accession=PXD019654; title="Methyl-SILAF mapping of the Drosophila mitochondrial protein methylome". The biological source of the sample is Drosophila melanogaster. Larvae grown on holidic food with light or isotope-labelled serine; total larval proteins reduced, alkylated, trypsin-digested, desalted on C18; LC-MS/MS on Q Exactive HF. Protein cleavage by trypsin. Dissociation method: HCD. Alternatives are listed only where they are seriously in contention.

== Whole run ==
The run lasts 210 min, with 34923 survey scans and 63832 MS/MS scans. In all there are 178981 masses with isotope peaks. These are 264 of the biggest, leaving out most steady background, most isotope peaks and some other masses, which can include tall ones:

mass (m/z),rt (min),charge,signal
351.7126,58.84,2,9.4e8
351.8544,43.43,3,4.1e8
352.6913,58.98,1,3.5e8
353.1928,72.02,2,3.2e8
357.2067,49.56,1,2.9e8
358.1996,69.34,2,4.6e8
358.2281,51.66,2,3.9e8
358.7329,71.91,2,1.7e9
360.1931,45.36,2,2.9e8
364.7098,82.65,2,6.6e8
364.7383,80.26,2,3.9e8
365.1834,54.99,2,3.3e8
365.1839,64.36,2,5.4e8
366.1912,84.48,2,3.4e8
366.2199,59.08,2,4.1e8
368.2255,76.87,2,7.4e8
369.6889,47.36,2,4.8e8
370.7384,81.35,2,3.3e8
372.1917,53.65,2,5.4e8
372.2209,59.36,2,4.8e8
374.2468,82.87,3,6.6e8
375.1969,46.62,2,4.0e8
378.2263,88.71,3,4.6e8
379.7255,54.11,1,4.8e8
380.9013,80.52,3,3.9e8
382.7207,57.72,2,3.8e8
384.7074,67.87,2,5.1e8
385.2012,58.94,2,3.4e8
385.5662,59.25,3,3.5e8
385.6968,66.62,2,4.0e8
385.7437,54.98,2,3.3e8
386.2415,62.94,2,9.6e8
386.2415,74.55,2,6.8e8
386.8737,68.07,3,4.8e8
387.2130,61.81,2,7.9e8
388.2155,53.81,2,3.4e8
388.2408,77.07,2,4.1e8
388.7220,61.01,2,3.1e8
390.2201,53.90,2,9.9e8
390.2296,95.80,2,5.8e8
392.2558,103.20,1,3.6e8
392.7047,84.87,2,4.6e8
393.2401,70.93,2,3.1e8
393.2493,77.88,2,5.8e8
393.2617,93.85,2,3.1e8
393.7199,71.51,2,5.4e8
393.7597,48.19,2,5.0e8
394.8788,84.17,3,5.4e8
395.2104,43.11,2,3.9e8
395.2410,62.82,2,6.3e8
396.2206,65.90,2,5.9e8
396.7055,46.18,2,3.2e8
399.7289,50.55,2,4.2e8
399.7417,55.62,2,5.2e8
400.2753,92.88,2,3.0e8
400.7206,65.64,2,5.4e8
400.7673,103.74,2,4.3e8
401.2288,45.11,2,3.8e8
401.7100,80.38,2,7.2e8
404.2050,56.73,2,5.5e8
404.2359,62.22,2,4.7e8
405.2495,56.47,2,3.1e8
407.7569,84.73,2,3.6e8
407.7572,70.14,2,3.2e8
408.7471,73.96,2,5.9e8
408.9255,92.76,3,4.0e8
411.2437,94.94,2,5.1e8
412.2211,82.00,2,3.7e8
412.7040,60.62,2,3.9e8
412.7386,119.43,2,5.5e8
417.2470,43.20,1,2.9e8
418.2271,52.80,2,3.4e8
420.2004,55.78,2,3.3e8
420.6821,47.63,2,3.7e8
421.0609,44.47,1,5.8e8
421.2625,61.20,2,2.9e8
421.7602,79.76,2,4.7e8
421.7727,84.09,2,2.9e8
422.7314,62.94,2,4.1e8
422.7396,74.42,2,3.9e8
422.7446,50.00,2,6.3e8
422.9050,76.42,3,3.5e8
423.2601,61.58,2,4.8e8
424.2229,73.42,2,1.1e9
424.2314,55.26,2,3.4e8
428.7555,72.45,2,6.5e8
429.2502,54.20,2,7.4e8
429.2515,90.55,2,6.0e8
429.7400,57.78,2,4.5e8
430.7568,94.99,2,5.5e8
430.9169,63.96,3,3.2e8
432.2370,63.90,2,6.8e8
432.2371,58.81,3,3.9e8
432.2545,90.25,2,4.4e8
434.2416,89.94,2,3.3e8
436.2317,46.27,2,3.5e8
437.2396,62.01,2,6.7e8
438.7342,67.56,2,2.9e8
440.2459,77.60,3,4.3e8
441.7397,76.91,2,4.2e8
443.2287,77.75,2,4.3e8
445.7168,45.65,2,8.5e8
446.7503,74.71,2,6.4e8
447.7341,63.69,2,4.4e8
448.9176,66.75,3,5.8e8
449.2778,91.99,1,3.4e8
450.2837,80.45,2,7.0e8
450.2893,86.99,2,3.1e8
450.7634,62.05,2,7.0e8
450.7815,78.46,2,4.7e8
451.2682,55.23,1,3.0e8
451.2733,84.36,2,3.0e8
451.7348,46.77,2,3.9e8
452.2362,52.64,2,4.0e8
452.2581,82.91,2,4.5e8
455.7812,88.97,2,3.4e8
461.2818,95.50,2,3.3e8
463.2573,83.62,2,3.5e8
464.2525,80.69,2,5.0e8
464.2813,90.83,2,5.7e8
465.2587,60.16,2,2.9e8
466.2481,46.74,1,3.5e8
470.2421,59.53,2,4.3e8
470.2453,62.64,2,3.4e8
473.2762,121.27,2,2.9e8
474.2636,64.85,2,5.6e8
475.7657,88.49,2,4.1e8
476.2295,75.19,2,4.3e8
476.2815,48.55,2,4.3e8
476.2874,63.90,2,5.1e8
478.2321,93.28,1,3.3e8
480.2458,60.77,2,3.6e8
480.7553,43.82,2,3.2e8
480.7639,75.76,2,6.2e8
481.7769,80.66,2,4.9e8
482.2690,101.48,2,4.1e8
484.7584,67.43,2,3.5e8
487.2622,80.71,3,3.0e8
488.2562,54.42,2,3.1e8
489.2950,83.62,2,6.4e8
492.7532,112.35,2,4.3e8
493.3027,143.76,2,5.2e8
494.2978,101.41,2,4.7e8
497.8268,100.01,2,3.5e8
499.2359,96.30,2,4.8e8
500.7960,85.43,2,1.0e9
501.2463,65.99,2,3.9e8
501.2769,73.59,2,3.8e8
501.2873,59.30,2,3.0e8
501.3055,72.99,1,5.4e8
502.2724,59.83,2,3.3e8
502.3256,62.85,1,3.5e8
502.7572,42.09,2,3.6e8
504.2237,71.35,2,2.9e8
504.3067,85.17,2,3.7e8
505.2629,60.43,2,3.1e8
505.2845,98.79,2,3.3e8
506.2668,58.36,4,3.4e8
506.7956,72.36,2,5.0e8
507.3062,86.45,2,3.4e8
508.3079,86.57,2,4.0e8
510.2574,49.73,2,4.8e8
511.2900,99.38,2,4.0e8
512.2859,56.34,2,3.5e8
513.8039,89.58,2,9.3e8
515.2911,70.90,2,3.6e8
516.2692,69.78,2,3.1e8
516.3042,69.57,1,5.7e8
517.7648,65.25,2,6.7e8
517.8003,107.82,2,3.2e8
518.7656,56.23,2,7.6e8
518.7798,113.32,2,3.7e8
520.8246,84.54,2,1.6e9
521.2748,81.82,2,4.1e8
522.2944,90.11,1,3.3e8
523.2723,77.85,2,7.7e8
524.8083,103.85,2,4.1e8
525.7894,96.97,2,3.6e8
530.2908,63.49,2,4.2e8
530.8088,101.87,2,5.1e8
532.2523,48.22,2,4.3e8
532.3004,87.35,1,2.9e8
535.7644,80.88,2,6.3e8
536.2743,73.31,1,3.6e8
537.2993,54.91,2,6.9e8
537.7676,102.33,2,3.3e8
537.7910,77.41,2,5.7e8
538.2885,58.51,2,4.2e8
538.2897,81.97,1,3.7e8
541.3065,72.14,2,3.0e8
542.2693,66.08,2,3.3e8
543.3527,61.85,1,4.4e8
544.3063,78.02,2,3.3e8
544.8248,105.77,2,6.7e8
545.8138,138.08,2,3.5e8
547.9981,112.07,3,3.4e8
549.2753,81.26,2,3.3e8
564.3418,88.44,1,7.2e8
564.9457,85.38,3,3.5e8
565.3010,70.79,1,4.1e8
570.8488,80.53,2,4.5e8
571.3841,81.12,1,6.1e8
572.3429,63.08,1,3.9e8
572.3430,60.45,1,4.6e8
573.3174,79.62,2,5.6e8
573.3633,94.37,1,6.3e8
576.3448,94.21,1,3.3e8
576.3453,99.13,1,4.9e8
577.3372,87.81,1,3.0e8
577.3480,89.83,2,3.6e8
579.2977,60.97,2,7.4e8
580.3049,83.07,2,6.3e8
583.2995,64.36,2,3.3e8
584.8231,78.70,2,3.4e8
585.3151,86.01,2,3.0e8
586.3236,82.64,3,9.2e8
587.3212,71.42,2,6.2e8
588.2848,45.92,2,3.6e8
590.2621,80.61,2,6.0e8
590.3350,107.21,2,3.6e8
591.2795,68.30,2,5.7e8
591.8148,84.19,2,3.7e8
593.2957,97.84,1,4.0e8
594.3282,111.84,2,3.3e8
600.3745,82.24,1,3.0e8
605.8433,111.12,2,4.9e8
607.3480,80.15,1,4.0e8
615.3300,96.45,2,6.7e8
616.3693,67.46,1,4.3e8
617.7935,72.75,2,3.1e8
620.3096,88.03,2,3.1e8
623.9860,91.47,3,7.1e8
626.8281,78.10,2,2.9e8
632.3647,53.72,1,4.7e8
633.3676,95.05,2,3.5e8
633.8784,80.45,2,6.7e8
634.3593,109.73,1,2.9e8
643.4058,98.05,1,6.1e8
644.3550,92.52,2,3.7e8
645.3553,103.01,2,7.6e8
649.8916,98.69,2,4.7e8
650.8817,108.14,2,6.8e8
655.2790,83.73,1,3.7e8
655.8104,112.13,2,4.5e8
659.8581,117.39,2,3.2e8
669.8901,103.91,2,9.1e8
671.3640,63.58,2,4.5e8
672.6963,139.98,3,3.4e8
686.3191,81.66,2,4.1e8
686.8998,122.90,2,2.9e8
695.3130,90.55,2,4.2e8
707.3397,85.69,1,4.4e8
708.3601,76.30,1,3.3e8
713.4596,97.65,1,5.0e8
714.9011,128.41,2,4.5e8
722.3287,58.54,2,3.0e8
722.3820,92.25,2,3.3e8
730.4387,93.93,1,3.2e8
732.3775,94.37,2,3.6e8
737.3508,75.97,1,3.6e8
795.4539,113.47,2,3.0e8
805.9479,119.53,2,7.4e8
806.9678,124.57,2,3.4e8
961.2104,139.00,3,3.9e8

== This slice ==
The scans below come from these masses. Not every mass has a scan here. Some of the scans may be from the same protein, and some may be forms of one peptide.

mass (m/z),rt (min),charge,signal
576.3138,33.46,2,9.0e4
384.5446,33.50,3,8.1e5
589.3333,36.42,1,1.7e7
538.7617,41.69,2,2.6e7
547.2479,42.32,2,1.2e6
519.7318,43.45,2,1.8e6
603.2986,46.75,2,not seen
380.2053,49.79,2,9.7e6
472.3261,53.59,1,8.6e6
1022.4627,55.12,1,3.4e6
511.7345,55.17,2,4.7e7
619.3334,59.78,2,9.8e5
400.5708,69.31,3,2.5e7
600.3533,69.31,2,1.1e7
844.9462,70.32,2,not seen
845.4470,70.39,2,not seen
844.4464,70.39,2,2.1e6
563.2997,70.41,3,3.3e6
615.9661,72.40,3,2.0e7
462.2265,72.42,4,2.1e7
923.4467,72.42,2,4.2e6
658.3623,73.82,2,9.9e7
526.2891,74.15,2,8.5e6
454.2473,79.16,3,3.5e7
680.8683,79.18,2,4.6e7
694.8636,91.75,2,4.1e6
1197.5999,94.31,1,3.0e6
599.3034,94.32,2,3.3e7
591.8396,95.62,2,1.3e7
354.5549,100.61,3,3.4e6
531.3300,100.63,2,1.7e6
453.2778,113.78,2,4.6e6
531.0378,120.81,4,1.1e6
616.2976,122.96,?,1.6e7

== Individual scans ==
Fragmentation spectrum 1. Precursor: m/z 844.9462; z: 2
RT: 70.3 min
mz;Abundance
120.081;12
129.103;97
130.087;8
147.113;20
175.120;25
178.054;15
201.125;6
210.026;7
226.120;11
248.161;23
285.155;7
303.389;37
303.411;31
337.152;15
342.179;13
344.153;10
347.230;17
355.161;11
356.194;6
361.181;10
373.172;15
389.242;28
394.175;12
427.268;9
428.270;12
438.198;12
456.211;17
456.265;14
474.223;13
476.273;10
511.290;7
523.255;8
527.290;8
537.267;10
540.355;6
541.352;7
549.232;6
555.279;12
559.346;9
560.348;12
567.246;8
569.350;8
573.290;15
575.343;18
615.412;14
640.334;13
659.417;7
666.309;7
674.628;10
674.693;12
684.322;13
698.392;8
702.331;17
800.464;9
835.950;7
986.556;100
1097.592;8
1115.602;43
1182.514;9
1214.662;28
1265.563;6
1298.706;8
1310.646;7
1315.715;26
Interpretation: EDKTVEPNTVVEVTK with an M+1 precursor, very high
Source protein: GrpE protein homolog, mitochondrial (Roe1, P48604)
Annotated peaks:
129.103 → y1-H2O
130.087 → y1-NH3
147.113 → y1
201.125 → internal-TV
248.161 → y2
347.230 → y3
355.161 → b3-H2O
373.172 → b3
456.211 → b4-H2O
474.223 → b4
476.273 → y4
511.290 → internal-PNTVV
555.279 → b5-H2O
573.290 → b5
575.343 → y5
640.334 → internal-PNTVVE
684.322 → b6-H2O
702.331 → b6
986.556 → y9
1097.592 → y10-H2O
1115.602 → y10
1214.662 → y11
1315.715 → y12

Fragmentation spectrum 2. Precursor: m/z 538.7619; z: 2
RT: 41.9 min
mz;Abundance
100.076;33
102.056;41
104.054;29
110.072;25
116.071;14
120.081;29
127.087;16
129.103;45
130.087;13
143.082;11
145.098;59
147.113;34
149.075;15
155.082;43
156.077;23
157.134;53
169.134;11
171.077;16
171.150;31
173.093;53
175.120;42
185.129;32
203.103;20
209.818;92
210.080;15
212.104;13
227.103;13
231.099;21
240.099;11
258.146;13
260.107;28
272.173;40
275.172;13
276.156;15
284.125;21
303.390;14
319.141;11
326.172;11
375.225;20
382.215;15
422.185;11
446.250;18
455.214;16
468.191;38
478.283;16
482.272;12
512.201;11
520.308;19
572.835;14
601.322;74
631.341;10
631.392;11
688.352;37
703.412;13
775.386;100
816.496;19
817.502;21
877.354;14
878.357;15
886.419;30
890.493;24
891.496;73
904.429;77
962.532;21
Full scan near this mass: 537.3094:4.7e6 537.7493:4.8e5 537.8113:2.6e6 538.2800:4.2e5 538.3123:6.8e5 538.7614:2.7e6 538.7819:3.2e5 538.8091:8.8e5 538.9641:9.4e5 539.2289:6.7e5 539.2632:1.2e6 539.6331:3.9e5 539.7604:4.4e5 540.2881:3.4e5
Interpretation: ATESSPEVEK, very high
Source protein: GrpE protein homolog, mitochondrial (Roe1, P48604)
Annotated peaks:
102.056 → immonium E
129.103 → y1-H2O
130.087 → y1-NH3
145.098 → a2
147.113 → y1
155.082 → b2-H2O
173.093 → b2
258.146 → y2-H2O
276.156 → y2
284.125 → b3-H2O
326.172 → internal-PEV
375.225 → y3
455.214 → internal-PEVE
601.322 → y5
688.352 → y6
775.386 → y7
886.419 → y8-H2O
904.429 → y8

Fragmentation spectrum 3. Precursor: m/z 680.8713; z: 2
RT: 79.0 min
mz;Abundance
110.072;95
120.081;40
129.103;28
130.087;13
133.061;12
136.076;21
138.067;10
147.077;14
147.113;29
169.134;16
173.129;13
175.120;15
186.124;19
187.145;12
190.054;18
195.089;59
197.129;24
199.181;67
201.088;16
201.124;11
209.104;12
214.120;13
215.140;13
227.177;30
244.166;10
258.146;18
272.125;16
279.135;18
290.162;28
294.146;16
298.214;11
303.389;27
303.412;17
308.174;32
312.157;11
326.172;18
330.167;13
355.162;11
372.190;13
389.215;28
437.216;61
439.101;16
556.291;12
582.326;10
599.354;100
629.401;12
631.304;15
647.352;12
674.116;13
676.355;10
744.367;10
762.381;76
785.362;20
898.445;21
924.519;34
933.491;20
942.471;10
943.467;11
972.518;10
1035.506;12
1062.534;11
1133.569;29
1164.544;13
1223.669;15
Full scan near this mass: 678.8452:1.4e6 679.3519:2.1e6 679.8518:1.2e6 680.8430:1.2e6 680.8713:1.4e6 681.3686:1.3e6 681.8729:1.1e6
Interpretation: HGLEPLDPINQK, high
Source protein: GrpE protein homolog, mitochondrial (Roe1, P48604)
Annotated peaks:
110.072 → immonium H
129.103 → y1-H2O
130.087 → y1-NH3
147.113 → y1
195.089 → b2
258.146 → y2-NH3
290.162 → b3-H2O
308.174 → b3
326.172 → internal-PLD
372.190 → y3-NH3
389.215 → y3
437.216 → b4
582.326 → y5-NH3
599.354 → y5
647.352 → b6
744.367 → b7-H2O
762.381 → b7
924.519 → y8
972.518 → b9
1223.669 → y11

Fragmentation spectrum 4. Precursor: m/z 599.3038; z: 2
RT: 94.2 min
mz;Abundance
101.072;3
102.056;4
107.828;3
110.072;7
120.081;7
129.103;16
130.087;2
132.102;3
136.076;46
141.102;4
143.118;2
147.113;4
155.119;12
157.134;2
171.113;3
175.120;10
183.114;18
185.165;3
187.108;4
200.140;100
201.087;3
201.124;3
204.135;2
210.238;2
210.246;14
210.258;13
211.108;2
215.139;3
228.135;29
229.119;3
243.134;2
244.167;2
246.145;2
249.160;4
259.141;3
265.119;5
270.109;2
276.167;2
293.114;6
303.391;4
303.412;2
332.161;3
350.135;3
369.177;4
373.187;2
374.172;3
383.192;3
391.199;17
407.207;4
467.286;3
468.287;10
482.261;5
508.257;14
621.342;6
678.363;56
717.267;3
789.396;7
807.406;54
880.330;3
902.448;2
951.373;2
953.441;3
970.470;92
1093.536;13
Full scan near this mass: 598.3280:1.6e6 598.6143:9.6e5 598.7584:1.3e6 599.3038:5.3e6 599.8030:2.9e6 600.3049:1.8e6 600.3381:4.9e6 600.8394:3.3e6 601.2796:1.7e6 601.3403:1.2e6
Interpretation: NLYEGLTMTR, very high
Source protein: GrpE protein homolog, mitochondrial (Roe1, P48604)
Annotated peaks:
102.056 → immonium E
136.076 → immonium Y
143.118 → internal-GL-CO
171.113 → internal-GL
175.120 → y1
200.140 → a2
211.108 → b2-NH3
215.139 → internal-LT
228.135 → b2
259.141 → y2-NH3
265.119 → internal-YE-CO
276.167 → y2
293.114 → internal-YE
350.135 → internal-YEG
373.187 → b3-H2O
374.172 → b3-NH3
391.199 → b3
407.207 → y3
508.257 → y4
621.342 → y5
678.363 → y6
789.396 → y7-H2O
807.406 → y7
953.441 → y8-NH3
970.470 → y8

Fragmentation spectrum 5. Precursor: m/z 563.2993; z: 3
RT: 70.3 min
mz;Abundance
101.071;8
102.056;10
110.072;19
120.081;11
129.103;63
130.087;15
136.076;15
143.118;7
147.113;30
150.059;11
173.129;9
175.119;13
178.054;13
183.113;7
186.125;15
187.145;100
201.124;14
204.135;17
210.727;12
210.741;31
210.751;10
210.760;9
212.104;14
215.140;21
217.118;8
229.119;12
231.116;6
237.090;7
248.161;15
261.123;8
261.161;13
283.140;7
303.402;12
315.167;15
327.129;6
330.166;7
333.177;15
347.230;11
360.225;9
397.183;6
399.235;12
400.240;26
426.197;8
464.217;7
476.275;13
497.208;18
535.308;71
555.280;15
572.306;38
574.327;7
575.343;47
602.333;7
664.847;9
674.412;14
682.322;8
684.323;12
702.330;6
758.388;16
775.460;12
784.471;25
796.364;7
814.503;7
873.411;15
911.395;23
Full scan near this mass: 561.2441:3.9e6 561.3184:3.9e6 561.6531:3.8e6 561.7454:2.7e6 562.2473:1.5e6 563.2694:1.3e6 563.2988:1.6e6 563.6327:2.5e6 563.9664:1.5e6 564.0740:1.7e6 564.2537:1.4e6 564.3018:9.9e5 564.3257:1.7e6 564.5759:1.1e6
Interpretation: EDKTVEPNTVVEVTK, very high
Source protein: GrpE protein homolog, mitochondrial (Roe1, P48604)
Annotated peaks:
102.056 → a1
129.103 → y1-H2O
130.087 → y1-NH3
147.113 → y1
248.161 → y2
347.230 → y3
476.275 → y4
555.280 → b5-H2O
575.343 → y5
674.412 → y6
684.323 → b6-H2O
702.330 → b6
775.460 → y7

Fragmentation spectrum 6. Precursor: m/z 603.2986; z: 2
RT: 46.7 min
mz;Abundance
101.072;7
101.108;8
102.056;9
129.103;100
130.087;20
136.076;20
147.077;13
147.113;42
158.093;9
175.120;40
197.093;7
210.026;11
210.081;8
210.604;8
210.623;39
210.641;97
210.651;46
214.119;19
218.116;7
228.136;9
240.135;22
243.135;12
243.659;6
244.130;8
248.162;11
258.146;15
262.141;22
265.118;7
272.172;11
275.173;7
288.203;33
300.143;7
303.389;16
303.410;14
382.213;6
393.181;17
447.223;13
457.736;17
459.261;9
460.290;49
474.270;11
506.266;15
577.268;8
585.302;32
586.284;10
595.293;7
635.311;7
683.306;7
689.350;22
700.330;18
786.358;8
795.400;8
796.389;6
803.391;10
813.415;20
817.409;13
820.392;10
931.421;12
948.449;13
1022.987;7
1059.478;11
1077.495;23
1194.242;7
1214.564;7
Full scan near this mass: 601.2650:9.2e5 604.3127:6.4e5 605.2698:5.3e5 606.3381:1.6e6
Interpretation: KEQNAELMDK, very high
Source protein: GrpE protein homolog, mitochondrial (Roe1, P48604)
Annotated peaks:
101.072 → immonium Q
101.108 → a1
102.056 → immonium E
129.103 → y1-H2O
130.087 → y1-NH3
147.113 → y1
240.135 → b2-H2O
244.130 → y2-H2O
258.146 → b2
262.141 → y2
393.181 → y3
506.266 → y4
635.311 → y5
683.306 → b6-NH3
700.330 → b6
795.400 → b7-H2O
796.389 → b7-NH3
813.415 → b7
820.392 → y7
931.421 → y8-NH3
948.449 → y8
1059.478 → b9
1077.495 → y9

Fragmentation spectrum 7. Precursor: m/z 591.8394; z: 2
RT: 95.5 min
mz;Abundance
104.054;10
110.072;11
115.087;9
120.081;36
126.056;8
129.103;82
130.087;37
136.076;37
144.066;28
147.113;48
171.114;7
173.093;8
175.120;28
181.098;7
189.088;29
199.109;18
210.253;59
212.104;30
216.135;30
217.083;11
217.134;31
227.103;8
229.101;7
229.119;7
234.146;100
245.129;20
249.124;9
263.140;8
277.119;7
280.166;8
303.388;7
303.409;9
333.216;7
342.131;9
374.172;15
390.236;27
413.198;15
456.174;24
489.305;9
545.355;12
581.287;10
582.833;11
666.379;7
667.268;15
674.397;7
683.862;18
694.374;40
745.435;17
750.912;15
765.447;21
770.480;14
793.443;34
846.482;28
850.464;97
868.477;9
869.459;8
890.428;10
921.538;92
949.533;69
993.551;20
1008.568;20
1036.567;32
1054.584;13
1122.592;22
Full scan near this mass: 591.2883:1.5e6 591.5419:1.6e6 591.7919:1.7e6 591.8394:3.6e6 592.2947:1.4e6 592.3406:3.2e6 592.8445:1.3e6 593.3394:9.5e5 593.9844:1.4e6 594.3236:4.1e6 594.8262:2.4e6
Interpretation: C[Pyro-carbamidomethyl]IRPALVGVSK, moderate
Source protein: GrpE protein homolog, mitochondrial (Roe1, P48604), if the peptide is right
Annotated peaks:
129.103 → y1-H2O
130.087 → y1-NH3
147.113 → y1
216.135 → y2-H2O
229.101 → a2
234.146 → y2
333.216 → y3
390.236 → y4
413.198 → b3
489.305 → y5
581.287 → b5
582.833 → prec-H2O++
666.379 → a6
694.374 → b6
765.447 → a7
770.480 → y8
793.443 → b7
850.464 → b8
921.538 → a9
949.533 → b9
1008.568 → a10
1036.567 → b10

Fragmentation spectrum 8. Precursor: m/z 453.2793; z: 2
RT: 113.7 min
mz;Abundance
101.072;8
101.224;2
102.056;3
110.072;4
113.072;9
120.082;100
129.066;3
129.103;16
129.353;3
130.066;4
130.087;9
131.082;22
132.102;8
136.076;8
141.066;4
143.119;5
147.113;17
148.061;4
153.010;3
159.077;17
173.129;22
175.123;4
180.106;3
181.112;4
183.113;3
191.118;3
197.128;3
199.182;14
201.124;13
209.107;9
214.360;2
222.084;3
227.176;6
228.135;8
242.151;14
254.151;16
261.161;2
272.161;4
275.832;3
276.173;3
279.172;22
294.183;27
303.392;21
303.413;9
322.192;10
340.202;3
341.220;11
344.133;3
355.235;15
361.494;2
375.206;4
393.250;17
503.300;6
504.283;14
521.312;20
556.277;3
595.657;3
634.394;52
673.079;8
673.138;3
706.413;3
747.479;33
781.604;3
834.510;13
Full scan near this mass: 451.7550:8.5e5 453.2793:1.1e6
Interpretation: ASLLQVFK, very high
Source protein: GrpE protein homolog, mitochondrial (Roe1, P48604)
Annotated peaks:
101.072 → immonium Q
120.082 → immonium F
129.103 → y1-H2O
130.087 → y1-NH3
131.082 → a2
141.066 → b2-H2O
147.113 → y1
159.077 → b2
173.129 → internal-SL-CO
183.113 → internal-SL-H2O
199.182 → internal-LL-CO
201.124 → internal-SL
227.176 → internal-LL
228.135 → internal-QV
242.151 → internal-LQ
254.151 → b3-H2O
261.161 → y4++
272.161 → b3
276.173 → y2-H2O
294.183 → y2
341.220 → internal-LQV
355.235 → internal-LLQ
375.206 → internal-QVF
393.250 → y3
503.300 → y4-H2O
504.283 → y4-NH3
521.312 → y4
634.394 → y5
747.479 → y6
834.510 → y7

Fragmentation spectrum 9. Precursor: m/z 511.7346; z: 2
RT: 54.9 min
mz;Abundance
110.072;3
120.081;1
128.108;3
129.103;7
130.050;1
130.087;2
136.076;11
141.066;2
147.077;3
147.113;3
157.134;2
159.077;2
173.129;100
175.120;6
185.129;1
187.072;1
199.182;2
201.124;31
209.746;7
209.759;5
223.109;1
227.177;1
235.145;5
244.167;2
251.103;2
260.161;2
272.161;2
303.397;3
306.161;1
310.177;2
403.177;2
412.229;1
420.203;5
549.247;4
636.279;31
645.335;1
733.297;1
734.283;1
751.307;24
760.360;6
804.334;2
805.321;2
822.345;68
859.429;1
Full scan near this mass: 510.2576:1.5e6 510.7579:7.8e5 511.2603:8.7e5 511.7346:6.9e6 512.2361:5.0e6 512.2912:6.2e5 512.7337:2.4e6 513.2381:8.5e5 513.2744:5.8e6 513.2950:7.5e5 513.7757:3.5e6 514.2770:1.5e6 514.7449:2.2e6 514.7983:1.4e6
Interpretation: SLADSENMR, very high
Source protein: GrpE protein homolog, mitochondrial (Roe1, P48604)
Annotated peaks:
157.134 → internal-LA-CO
159.077 → internal-AD-CO
173.129 → a2
175.120 → y1
185.129 → internal-LA
187.072 → internal-AD
201.124 → b2
244.167 → a3
272.161 → b3
306.161 → y2
403.177 → y3-NH3
420.203 → y3
549.247 → y4
636.279 → y5
733.297 → y6-H2O
734.283 → y6-NH3
751.307 → y6
804.334 → y7-H2O
805.321 → y7-NH3
822.345 → y7

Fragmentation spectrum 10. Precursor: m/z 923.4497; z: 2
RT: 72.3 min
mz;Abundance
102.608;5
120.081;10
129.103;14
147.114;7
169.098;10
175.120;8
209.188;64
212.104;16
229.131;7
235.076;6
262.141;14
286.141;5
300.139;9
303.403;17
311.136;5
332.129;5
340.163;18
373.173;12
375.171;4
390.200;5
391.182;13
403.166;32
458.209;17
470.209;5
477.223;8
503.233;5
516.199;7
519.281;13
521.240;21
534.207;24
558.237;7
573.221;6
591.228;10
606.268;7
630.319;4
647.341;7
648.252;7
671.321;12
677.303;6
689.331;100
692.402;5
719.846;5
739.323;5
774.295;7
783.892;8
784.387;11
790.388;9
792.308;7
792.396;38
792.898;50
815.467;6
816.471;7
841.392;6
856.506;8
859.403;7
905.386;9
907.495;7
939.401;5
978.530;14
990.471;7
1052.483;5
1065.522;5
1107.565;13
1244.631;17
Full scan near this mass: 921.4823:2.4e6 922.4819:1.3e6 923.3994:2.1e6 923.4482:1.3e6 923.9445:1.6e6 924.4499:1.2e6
Interpretation: FDPNQHEALFQKEDK, very high
Source protein: GrpE protein homolog, mitochondrial (Roe1, P48604)
Annotated peaks:
120.081 → immonium F
129.103 → y1-H2O
147.114 → y1
262.141 → y2
340.163 → internal-PNQ
373.173 → y3-H2O
391.182 → y3
470.209 → b8++
477.223 → internal-PNQH
519.281 → y4
606.268 → internal-PNQHE
630.319 → y5-NH3
647.341 → y5
677.303 → internal-PNQHEA
719.846 → b12-NH3++
739.323 → b6
783.892 → y13-NH3++
784.387 → y13-NH3++ isotope
792.396 → y13++
792.898 → y13++ isotope
841.392 → b14-H2O++
907.495 → y7
939.401 → b8
978.530 → y8
1052.483 → b9
1107.565 → y9
1244.631 → y10

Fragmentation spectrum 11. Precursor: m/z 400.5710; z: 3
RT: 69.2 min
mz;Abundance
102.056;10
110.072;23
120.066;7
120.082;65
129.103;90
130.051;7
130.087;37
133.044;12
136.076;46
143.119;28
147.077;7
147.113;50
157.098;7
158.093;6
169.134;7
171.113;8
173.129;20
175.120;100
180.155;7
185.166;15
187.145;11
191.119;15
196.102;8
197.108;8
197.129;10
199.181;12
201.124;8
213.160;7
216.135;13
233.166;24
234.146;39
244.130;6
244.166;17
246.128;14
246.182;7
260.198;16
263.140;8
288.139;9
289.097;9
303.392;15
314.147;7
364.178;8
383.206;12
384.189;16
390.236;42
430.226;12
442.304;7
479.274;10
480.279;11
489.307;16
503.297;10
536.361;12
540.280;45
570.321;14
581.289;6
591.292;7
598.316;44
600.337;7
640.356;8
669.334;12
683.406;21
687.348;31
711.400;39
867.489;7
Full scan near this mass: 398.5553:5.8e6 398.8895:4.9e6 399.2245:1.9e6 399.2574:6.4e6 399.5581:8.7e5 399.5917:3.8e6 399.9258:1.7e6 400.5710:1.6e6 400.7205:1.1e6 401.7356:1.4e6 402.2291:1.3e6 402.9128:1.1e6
Interpretation: C[Carbamidomethyl]IRPALVGVSK, very high
Source protein: GrpE protein homolog, mitochondrial (Roe1, P48604)
Annotated peaks:
129.103 → y1-H2O
130.087 → y1-NH3
133.044 → a1
147.113 → y1
216.135 → y2-H2O
234.146 → y2
244.130 → internal-GVS
246.128 → a2
390.236 → y4
430.226 → b3
489.307 → y5
570.321 → a5
581.289 → b5-NH3
598.316 → b5
683.406 → a6
711.400 → b6
867.489 → b8

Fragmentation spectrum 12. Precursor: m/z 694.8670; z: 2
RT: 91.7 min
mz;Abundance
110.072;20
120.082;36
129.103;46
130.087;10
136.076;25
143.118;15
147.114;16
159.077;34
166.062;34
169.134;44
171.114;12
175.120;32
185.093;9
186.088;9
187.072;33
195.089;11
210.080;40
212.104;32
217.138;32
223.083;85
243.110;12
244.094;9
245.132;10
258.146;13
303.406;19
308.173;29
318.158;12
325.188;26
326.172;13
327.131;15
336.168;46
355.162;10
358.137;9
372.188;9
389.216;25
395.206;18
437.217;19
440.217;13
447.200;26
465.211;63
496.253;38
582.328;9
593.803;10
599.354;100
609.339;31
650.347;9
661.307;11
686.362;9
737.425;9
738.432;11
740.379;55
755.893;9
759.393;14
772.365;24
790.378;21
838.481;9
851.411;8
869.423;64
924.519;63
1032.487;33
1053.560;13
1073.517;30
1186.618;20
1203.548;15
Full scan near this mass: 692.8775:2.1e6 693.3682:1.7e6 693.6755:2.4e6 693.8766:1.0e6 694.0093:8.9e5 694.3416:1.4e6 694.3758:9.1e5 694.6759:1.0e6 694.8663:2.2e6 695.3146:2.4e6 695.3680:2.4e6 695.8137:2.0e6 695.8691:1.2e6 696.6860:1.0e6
Relative to scan 3, this peptide measures about 27.99 Da heavier. The peaks in common include scan 3's y1, y3, y5 and y8. Moved by the same mass: that scan's b2 to 223.083, b3 to 336.168, b4 to 465.211, b7 to 790.378.
Interpretation: [Formyl]-HGLEPLDPINQK, high
Source protein: GrpE protein homolog, mitochondrial (Roe1, P48604)
Annotated peaks:
110.072 → immonium H
129.103 → y1-H2O
130.087 → y1-NH3
143.118 → internal-GL-CO
147.114 → y1
166.062 → b1
171.114 → internal-GL
195.089 → a2
223.083 → b2
243.110 → internal-NQ
258.146 → y2-NH3
308.173 → a3
318.158 → b3-H2O
325.188 → internal-PIN
326.172 → internal-PLD
336.168 → b3
372.188 → y3-NH3
389.216 → y3
437.217 → a4
440.217 → internal-DPIN
447.200 → b4-H2O
465.211 → b4
582.328 → y5-NH3
599.354 → y5
772.365 → b7-H2O
790.378 → b7
869.423 → b8-H2O
924.519 → y8
1053.560 → y9

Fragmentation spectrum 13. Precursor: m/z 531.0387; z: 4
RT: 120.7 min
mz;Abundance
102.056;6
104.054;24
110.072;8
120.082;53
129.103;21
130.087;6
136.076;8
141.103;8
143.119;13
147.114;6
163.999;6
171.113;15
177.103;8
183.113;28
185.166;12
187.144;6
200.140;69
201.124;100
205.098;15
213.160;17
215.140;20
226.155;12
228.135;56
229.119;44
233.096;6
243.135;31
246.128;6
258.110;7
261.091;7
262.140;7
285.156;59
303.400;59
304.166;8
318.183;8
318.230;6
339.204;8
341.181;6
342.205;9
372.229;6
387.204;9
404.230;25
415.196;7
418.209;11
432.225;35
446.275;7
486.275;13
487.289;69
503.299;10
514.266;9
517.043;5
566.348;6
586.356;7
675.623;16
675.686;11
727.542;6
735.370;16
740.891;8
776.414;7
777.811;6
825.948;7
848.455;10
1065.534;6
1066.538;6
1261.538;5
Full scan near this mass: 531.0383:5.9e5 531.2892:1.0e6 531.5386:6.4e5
Interpretation: DLLEVADTLGHATQAVPKDK, high
Source protein: GrpE protein homolog, mitochondrial (Roe1, P48604)
Annotated peaks:
102.056 → immonium E
110.072 → immonium H
129.103 → y1-H2O
130.087 → y1-NH3
147.114 → y1
201.124 → a2
229.119 → b2
262.140 → y2
341.181 → internal-PKD
342.205 → b3
372.229 → y3-H2O
487.289 → y4
586.356 → y5
740.891 → y14++
776.414 → y15++
825.948 → y16++

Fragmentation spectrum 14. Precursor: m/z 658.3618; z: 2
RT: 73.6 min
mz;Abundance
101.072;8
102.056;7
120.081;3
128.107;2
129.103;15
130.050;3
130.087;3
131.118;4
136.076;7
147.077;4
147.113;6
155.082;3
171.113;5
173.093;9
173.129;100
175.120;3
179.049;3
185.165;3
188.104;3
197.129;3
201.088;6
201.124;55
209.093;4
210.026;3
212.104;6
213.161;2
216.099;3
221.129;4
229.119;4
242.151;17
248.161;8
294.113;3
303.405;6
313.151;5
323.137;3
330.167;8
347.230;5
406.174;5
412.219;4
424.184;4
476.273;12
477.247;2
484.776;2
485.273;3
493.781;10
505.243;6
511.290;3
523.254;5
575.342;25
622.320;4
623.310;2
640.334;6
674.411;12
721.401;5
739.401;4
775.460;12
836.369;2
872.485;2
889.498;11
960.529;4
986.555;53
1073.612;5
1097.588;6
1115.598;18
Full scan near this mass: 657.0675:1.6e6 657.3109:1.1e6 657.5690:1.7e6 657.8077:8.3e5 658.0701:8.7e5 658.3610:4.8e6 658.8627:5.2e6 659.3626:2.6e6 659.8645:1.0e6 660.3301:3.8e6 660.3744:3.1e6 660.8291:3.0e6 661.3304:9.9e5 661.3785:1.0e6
Against scan 5, the neutral mass is about 372.17 Da lighter. Shared peaks include that scan's y1, y2, y3, y4, y5, y6 and y7. Shifted by that mass: scan 5's b6 to 330.167 (b3 here).
Interpretation: TVEPNTVVEVTK, very high
Source protein: GrpE protein homolog, mitochondrial (Roe1, P48604)
Annotated peaks:
102.056 → immonium E
129.103 → y1-H2O
130.087 → y1-NH3
147.113 → y1
173.129 → a2
188.104 → internal-NT-CO
201.124 → b2
212.104 → internal-PN
216.099 → internal-NT
229.119 → internal-VE
248.161 → y2
313.151 → internal-PNT
330.167 → b3
347.230 → y3
412.219 → internal-PNTV
476.273 → y4
484.776 → y9-H2O++
485.273 → y9-NH3++
493.781 → y9++
511.290 → internal-PNTVV
523.254 → b5-H2O
575.342 → y5
640.334 → internal-PNTVVE
674.411 → y6
775.460 → y7
889.498 → y8
986.555 → y9
1097.588 → y10-H2O
1115.598 → y10

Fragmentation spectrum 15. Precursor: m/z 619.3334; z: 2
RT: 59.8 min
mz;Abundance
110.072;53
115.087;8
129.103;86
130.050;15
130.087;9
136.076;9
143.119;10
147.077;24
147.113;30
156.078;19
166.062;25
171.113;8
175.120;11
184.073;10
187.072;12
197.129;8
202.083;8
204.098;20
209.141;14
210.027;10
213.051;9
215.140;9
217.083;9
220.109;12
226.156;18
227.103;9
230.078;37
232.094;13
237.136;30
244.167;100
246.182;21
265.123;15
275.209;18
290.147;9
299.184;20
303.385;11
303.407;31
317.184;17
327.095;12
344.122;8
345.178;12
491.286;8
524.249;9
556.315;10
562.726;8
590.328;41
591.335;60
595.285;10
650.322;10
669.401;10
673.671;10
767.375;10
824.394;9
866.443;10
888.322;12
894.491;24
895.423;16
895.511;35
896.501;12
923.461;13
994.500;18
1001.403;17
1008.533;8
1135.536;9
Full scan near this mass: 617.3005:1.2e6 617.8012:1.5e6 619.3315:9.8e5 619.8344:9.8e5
Interpretation: DTLGHATQAVPK, very high
Source protein: GrpE protein homolog, mitochondrial (Roe1, P48604)
Annotated peaks:
110.072 → immonium H
129.103 → y1-H2O
130.087 → y1-NH3
147.113 → y1
217.083 → b2
226.156 → y2-H2O
244.167 → y2
524.249 → b5
595.285 → b6
824.394 → b8
895.423 → b9
994.500 → b10

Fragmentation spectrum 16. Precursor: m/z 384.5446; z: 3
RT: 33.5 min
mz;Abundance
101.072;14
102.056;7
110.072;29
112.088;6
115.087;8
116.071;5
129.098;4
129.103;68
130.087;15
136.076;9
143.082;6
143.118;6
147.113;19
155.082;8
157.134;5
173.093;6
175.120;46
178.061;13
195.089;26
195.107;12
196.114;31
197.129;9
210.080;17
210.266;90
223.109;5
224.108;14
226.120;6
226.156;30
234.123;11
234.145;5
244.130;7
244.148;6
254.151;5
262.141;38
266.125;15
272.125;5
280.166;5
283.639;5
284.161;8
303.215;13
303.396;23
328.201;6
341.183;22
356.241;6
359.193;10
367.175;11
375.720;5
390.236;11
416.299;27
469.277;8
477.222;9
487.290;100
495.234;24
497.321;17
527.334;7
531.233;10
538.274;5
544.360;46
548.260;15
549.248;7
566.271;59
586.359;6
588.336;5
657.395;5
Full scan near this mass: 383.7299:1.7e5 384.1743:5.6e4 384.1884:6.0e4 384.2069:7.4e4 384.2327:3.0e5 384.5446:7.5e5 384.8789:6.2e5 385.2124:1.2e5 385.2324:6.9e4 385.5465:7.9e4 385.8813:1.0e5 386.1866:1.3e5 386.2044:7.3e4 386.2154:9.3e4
Compared with scan 13, this peptide measures about 969.51 Da lighter. Shared peaks include scan 13's y1, y2, y4 and y5.
Interpretation: GHATQAVPKDK, very high
Source protein: GrpE protein homolog, mitochondrial (Roe1, P48604)
Annotated peaks:
101.072 → immonium Q
110.072 → immonium H
129.103 → y1-H2O
130.087 → y1-NH3
147.113 → y1
195.089 → b2
244.130 → y2-H2O
244.148 → y4++
262.141 → y2
266.125 → b3
283.639 → b6++
341.183 → internal-PKD
367.175 → b4
390.236 → y3
469.277 → y4-H2O
477.222 → b5-H2O
487.290 → y4
495.234 → b5
538.274 → a6
548.260 → b6-H2O
549.248 → b6-NH3
566.271 → b6
586.359 → y5
657.395 → y6

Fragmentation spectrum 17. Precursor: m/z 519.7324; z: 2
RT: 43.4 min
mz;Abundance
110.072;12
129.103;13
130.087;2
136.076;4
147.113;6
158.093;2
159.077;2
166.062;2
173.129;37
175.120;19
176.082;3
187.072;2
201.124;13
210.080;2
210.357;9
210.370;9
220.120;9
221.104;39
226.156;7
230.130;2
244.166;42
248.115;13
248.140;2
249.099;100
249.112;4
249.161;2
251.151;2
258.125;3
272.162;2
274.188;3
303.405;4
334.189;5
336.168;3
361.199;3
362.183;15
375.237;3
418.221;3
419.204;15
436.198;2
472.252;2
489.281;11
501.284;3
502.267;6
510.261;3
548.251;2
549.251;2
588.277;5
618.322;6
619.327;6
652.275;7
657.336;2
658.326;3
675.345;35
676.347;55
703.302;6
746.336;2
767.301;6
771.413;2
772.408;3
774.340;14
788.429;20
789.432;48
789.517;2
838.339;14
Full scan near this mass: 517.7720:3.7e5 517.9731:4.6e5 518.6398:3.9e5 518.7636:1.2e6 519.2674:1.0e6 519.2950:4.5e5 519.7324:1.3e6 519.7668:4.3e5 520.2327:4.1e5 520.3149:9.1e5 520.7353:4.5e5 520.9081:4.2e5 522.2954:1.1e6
Compared with scan 9, the neutral mass is about 16.00 Da heavier. Shared peaks include that scan's b2, b3 and y1. Shifted by that mass: scan 9's y3 to 436.198, y5 to 652.275, y6 to 767.301, y7 to 838.339.
Interpretation: SLADSENM[Oxidation]R, very high
Source protein: GrpE protein homolog, mitochondrial (Roe1, P48604)
Annotated peaks:
158.093 → y1-NH3
173.129 → a2
175.120 → y1
201.124 → b2
244.166 → a3
272.162 → b3
436.198 → y3
588.277 → y5-CH4SO
652.275 → y5
703.302 → y6-CH4SO
767.301 → y6
774.340 → y7-CH4SO
838.339 → y7

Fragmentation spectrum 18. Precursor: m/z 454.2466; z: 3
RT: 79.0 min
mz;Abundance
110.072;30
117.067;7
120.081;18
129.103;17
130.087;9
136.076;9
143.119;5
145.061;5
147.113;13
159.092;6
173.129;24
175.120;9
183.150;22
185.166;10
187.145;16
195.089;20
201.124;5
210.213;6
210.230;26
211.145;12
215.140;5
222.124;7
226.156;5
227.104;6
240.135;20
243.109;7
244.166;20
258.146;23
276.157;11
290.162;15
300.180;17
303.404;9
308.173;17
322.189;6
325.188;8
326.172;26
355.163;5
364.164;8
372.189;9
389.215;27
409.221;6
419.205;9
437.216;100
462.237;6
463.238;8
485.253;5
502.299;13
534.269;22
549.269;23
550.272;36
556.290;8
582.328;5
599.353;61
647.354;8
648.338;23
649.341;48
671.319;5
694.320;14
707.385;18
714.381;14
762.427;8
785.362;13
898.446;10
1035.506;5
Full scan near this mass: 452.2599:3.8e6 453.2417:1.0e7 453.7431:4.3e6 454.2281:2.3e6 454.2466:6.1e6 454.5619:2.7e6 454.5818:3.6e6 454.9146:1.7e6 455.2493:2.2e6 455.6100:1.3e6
The same neutral mass as scan 3, in a different charge state and at about the same time. Recurring here: scan 3's b2, b3, b4, b6, y1, y3 and y5.
Interpretation: HGLEPLDPINQK, very high
Source protein: GrpE protein homolog, mitochondrial (Roe1, P48604)
Annotated peaks:
110.072 → immonium H
129.103 → y1-H2O
130.087 → y1-NH3
147.113 → y1
183.150 → internal-PL-CO
195.089 → b2
211.145 → internal-PL
227.104 → internal-EP
243.109 → internal-NQ
258.146 → y2-NH3
290.162 → b3-H2O
300.180 → y5++
308.173 → b3
325.188 → internal-PIN
326.172 → internal-PLD
372.189 → y3-NH3
389.215 → y3
409.221 → a4
419.205 → b4-H2O
437.216 → b4
502.299 → y4
534.269 → b5
582.328 → y5-NH3
599.353 → y5
647.354 → b6
714.381 → y6

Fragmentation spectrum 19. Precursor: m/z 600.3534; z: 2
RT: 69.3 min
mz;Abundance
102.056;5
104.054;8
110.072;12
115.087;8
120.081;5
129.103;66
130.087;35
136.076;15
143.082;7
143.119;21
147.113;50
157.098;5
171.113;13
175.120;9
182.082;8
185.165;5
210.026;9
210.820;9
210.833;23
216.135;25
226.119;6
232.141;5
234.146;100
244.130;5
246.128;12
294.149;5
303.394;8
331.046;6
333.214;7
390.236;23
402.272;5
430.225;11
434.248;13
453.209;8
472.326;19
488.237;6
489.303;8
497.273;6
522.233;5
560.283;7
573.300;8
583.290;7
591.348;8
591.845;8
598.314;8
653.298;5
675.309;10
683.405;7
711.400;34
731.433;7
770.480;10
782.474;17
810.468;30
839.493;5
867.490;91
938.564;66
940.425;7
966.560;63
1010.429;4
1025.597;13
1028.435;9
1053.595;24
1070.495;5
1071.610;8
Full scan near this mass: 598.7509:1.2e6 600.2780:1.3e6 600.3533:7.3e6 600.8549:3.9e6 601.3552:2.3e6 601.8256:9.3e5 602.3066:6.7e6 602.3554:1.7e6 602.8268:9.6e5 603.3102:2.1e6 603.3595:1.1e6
Same neutral mass as scan 11, at another charge and at about the same time. Recurring here: scan 11's b3, b5, b6, b8, y1, y2, y4 and y5.
Interpretation: C[Carbamidomethyl]IRPALVGVSK, very high
Source protein: GrpE protein homolog, mitochondrial (Roe1, P48604)
Annotated peaks:
129.103 → y1-H2O
130.087 → y1-NH3
147.113 → y1
157.098 → internal-VG
216.135 → y2-H2O
226.119 → internal-GVS-H2O
234.146 → y2
244.130 → internal-GVS
246.128 → a2
333.214 → y3
390.236 → y4
430.225 → b3
434.248 → b8++
489.303 → y5
591.348 → prec-H2O++
591.845 → prec-H2O++ isotope
598.314 → b5
683.405 → a6
711.400 → b6
770.480 → y8
782.474 → a7
810.468 → b7
839.493 → a8
867.490 → b8
938.564 → a9
966.560 → b9
1025.597 → a10
1053.595 → b10

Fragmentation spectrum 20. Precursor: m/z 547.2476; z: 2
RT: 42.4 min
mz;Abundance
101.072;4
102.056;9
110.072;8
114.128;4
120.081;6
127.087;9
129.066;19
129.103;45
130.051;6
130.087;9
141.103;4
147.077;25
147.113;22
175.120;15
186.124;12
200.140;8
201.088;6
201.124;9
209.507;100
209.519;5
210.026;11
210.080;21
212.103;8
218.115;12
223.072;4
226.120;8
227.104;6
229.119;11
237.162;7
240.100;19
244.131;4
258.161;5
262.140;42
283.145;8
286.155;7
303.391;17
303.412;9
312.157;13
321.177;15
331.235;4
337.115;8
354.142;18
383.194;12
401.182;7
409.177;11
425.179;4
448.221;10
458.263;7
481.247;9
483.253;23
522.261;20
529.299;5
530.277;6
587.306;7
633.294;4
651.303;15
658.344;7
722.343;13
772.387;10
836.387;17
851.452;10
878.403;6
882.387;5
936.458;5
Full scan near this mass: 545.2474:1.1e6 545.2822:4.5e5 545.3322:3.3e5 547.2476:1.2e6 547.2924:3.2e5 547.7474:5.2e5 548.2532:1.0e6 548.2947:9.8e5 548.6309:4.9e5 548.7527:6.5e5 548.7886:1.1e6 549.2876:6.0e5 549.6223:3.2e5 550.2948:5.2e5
Interpretation: EQNAELM[Oxidation]DK, very high
Source protein: GrpE protein homolog, mitochondrial (Roe1, P48604)
Annotated peaks:
101.072 → immonium Q
102.056 → a1
129.103 → y1-H2O
130.087 → y1-NH3
147.113 → y1
240.100 → b2-H2O
244.131 → y2-H2O
262.140 → y2
354.142 → b3-H2O
409.177 → y3
425.179 → b4-H2O
458.263 → y4-CH4SO
522.261 → y4
587.306 → y5-CH4SO
633.294 → y5-H2O
651.303 → y5
658.344 → y6-CH4SO
722.343 → y6
772.387 → y7-CH4SO
836.387 → y7

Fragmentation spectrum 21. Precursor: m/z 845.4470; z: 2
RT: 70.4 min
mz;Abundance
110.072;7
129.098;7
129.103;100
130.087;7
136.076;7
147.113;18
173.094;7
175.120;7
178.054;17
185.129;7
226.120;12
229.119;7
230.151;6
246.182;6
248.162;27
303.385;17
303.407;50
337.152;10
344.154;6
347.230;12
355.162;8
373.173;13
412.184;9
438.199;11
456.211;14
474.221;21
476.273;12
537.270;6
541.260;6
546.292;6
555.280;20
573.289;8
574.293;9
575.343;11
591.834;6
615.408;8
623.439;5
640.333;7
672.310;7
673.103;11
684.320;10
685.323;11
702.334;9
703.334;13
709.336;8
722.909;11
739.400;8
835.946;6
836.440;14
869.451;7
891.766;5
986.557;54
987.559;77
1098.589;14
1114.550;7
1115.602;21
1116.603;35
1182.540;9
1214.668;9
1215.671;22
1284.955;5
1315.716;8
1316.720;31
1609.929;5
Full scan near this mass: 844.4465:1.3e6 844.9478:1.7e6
Interpretation: EDKTVEPNTVVEVTK with an M+2 precursor, very high
Source protein: GrpE protein homolog, mitochondrial (Roe1, P48604)
Annotated peaks:
129.103 → y1-H2O
130.087 → y1-NH3
147.113 → y1
230.151 → y2-H2O
248.162 → y2
347.230 → y3
355.162 → b3-H2O
373.173 → b3
456.211 → b4-H2O
474.221 → b4
476.273 → y4
555.280 → b5-H2O
573.289 → b5
574.293 → b5 isotope
575.343 → y5
640.333 → internal-PNTVVE
684.320 → b6-H2O
685.323 → b6-H2O isotope
702.334 → b6
703.334 → b6 isotope
986.557 → y9
987.559 → y9 isotope
1115.602 → y10
1116.603 → y10 isotope
1214.668 → y11
1215.671 → y11 isotope
1315.716 → y12
1316.720 → y12 isotope

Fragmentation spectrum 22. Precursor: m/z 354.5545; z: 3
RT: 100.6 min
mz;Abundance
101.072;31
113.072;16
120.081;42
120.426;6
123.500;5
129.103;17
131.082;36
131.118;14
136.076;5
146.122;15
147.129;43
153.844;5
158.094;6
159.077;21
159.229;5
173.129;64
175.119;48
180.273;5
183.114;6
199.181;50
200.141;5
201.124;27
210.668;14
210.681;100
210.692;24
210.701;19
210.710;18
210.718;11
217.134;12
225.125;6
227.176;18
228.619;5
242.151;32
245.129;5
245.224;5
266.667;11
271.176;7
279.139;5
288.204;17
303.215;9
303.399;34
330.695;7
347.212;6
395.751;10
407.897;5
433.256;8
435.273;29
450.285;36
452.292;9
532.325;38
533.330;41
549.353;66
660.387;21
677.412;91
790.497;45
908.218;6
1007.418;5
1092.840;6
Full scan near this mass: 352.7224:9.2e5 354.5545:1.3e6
Relative to scan 8, the neutral mass is about 156.10 Da heavier. Shared peaks include scan 8's b2. Moved by the same mass: scan 8's y1 to 303.215 (y2 here), y2 to 450.285 (y3 here), y3 to 549.353 (y4 here), y4 to 677.412 (y5 here), y5 to 790.497 (y6 here).
Interpretation: ASLLQVFKR, very high
Source protein: GrpE protein homolog, mitochondrial (Roe1, P48604)
Annotated peaks:
101.072 → immonium Q
120.081 → immonium F
131.082 → a2
158.094 → y1-NH3
159.077 → b2
173.129 → internal-SL-CO
175.119 → y1
183.114 → internal-SL-H2O
199.181 → internal-LL-CO
201.124 → internal-SL
217.134 → y3-NH3++
227.176 → internal-LL
242.151 → internal-LQ
266.667 → y4-NH3++
303.215 → y2
330.695 → y5-NH3++
395.751 → y6++
433.256 → y3-NH3
450.285 → y3
452.292 → y7++
532.325 → y4-NH3
549.353 → y4
660.387 → y5-NH3
677.412 → y5
790.497 → y6

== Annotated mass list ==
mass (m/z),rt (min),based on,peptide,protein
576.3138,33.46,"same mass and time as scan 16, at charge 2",GHATQAVPKDK,Roe1
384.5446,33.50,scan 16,GHATQAVPKDK,Roe1
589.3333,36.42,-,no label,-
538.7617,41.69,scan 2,ATESSPEVEK,Roe1
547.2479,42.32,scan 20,EQNAELM[Oxidation]DK,Roe1
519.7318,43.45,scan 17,SLADSENM[Oxidation]R,Roe1
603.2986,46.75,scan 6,KEQNAELMDK,Roe1
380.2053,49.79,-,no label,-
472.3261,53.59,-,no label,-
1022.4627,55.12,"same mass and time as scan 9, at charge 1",SLADSENMR,Roe1
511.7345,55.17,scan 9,SLADSENMR,Roe1
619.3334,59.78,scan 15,DTLGHATQAVPK,Roe1
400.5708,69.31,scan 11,C[Carbamidomethyl]IRPALVGVSK,Roe1
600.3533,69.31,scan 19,C[Carbamidomethyl]IRPALVGVSK,Roe1
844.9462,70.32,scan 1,EDKTVEPNTVVEVTK with an M+1 precursor,Roe1
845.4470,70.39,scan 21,EDKTVEPNTVVEVTK with an M+2 precursor,Roe1
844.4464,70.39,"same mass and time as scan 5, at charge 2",EDKTVEPNTVVEVTK,Roe1
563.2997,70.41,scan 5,EDKTVEPNTVVEVTK,Roe1
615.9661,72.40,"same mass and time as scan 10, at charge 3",FDPNQHEALFQKEDK,Roe1
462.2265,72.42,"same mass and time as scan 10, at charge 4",FDPNQHEALFQKEDK,Roe1
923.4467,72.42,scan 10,FDPNQHEALFQKEDK,Roe1
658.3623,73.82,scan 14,TVEPNTVVEVTK,Roe1
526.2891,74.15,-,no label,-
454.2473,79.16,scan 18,HGLEPLDPINQK,Roe1
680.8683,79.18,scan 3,HGLEPLDPINQK,Roe1
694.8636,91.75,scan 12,[Formyl]-HGLEPLDPINQK,Roe1
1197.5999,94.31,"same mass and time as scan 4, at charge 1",NLYEGLTMTR,Roe1
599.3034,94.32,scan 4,NLYEGLTMTR,Roe1
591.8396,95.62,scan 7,C[Pyro-carbamidomethyl]IRPALVGVSK (uncertain),"Roe1, if the peptide is right"
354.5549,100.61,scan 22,ASLLQVFKR,Roe1
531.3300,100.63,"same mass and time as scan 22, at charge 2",ASLLQVFKR,Roe1
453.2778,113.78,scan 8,ASLLQVFK,Roe1
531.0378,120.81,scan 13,DLLEVADTLGHATQAVPKDK,Roe1
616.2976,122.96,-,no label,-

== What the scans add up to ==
- Scans 1, 2, 3, 4, 5, 6, 8, 9, 10, 11, 12, 13, 14, 15, 16, 17, 18, 19, 20, 21 and 22: 15 peptides of GrpE protein homolog, mitochondrial (Roe1, P48604). These scans cover residues 48-57, 66-75, 79-87, 108-127, 136-193 and 202-212 of its 213 residues. Scan 7 may belong here too.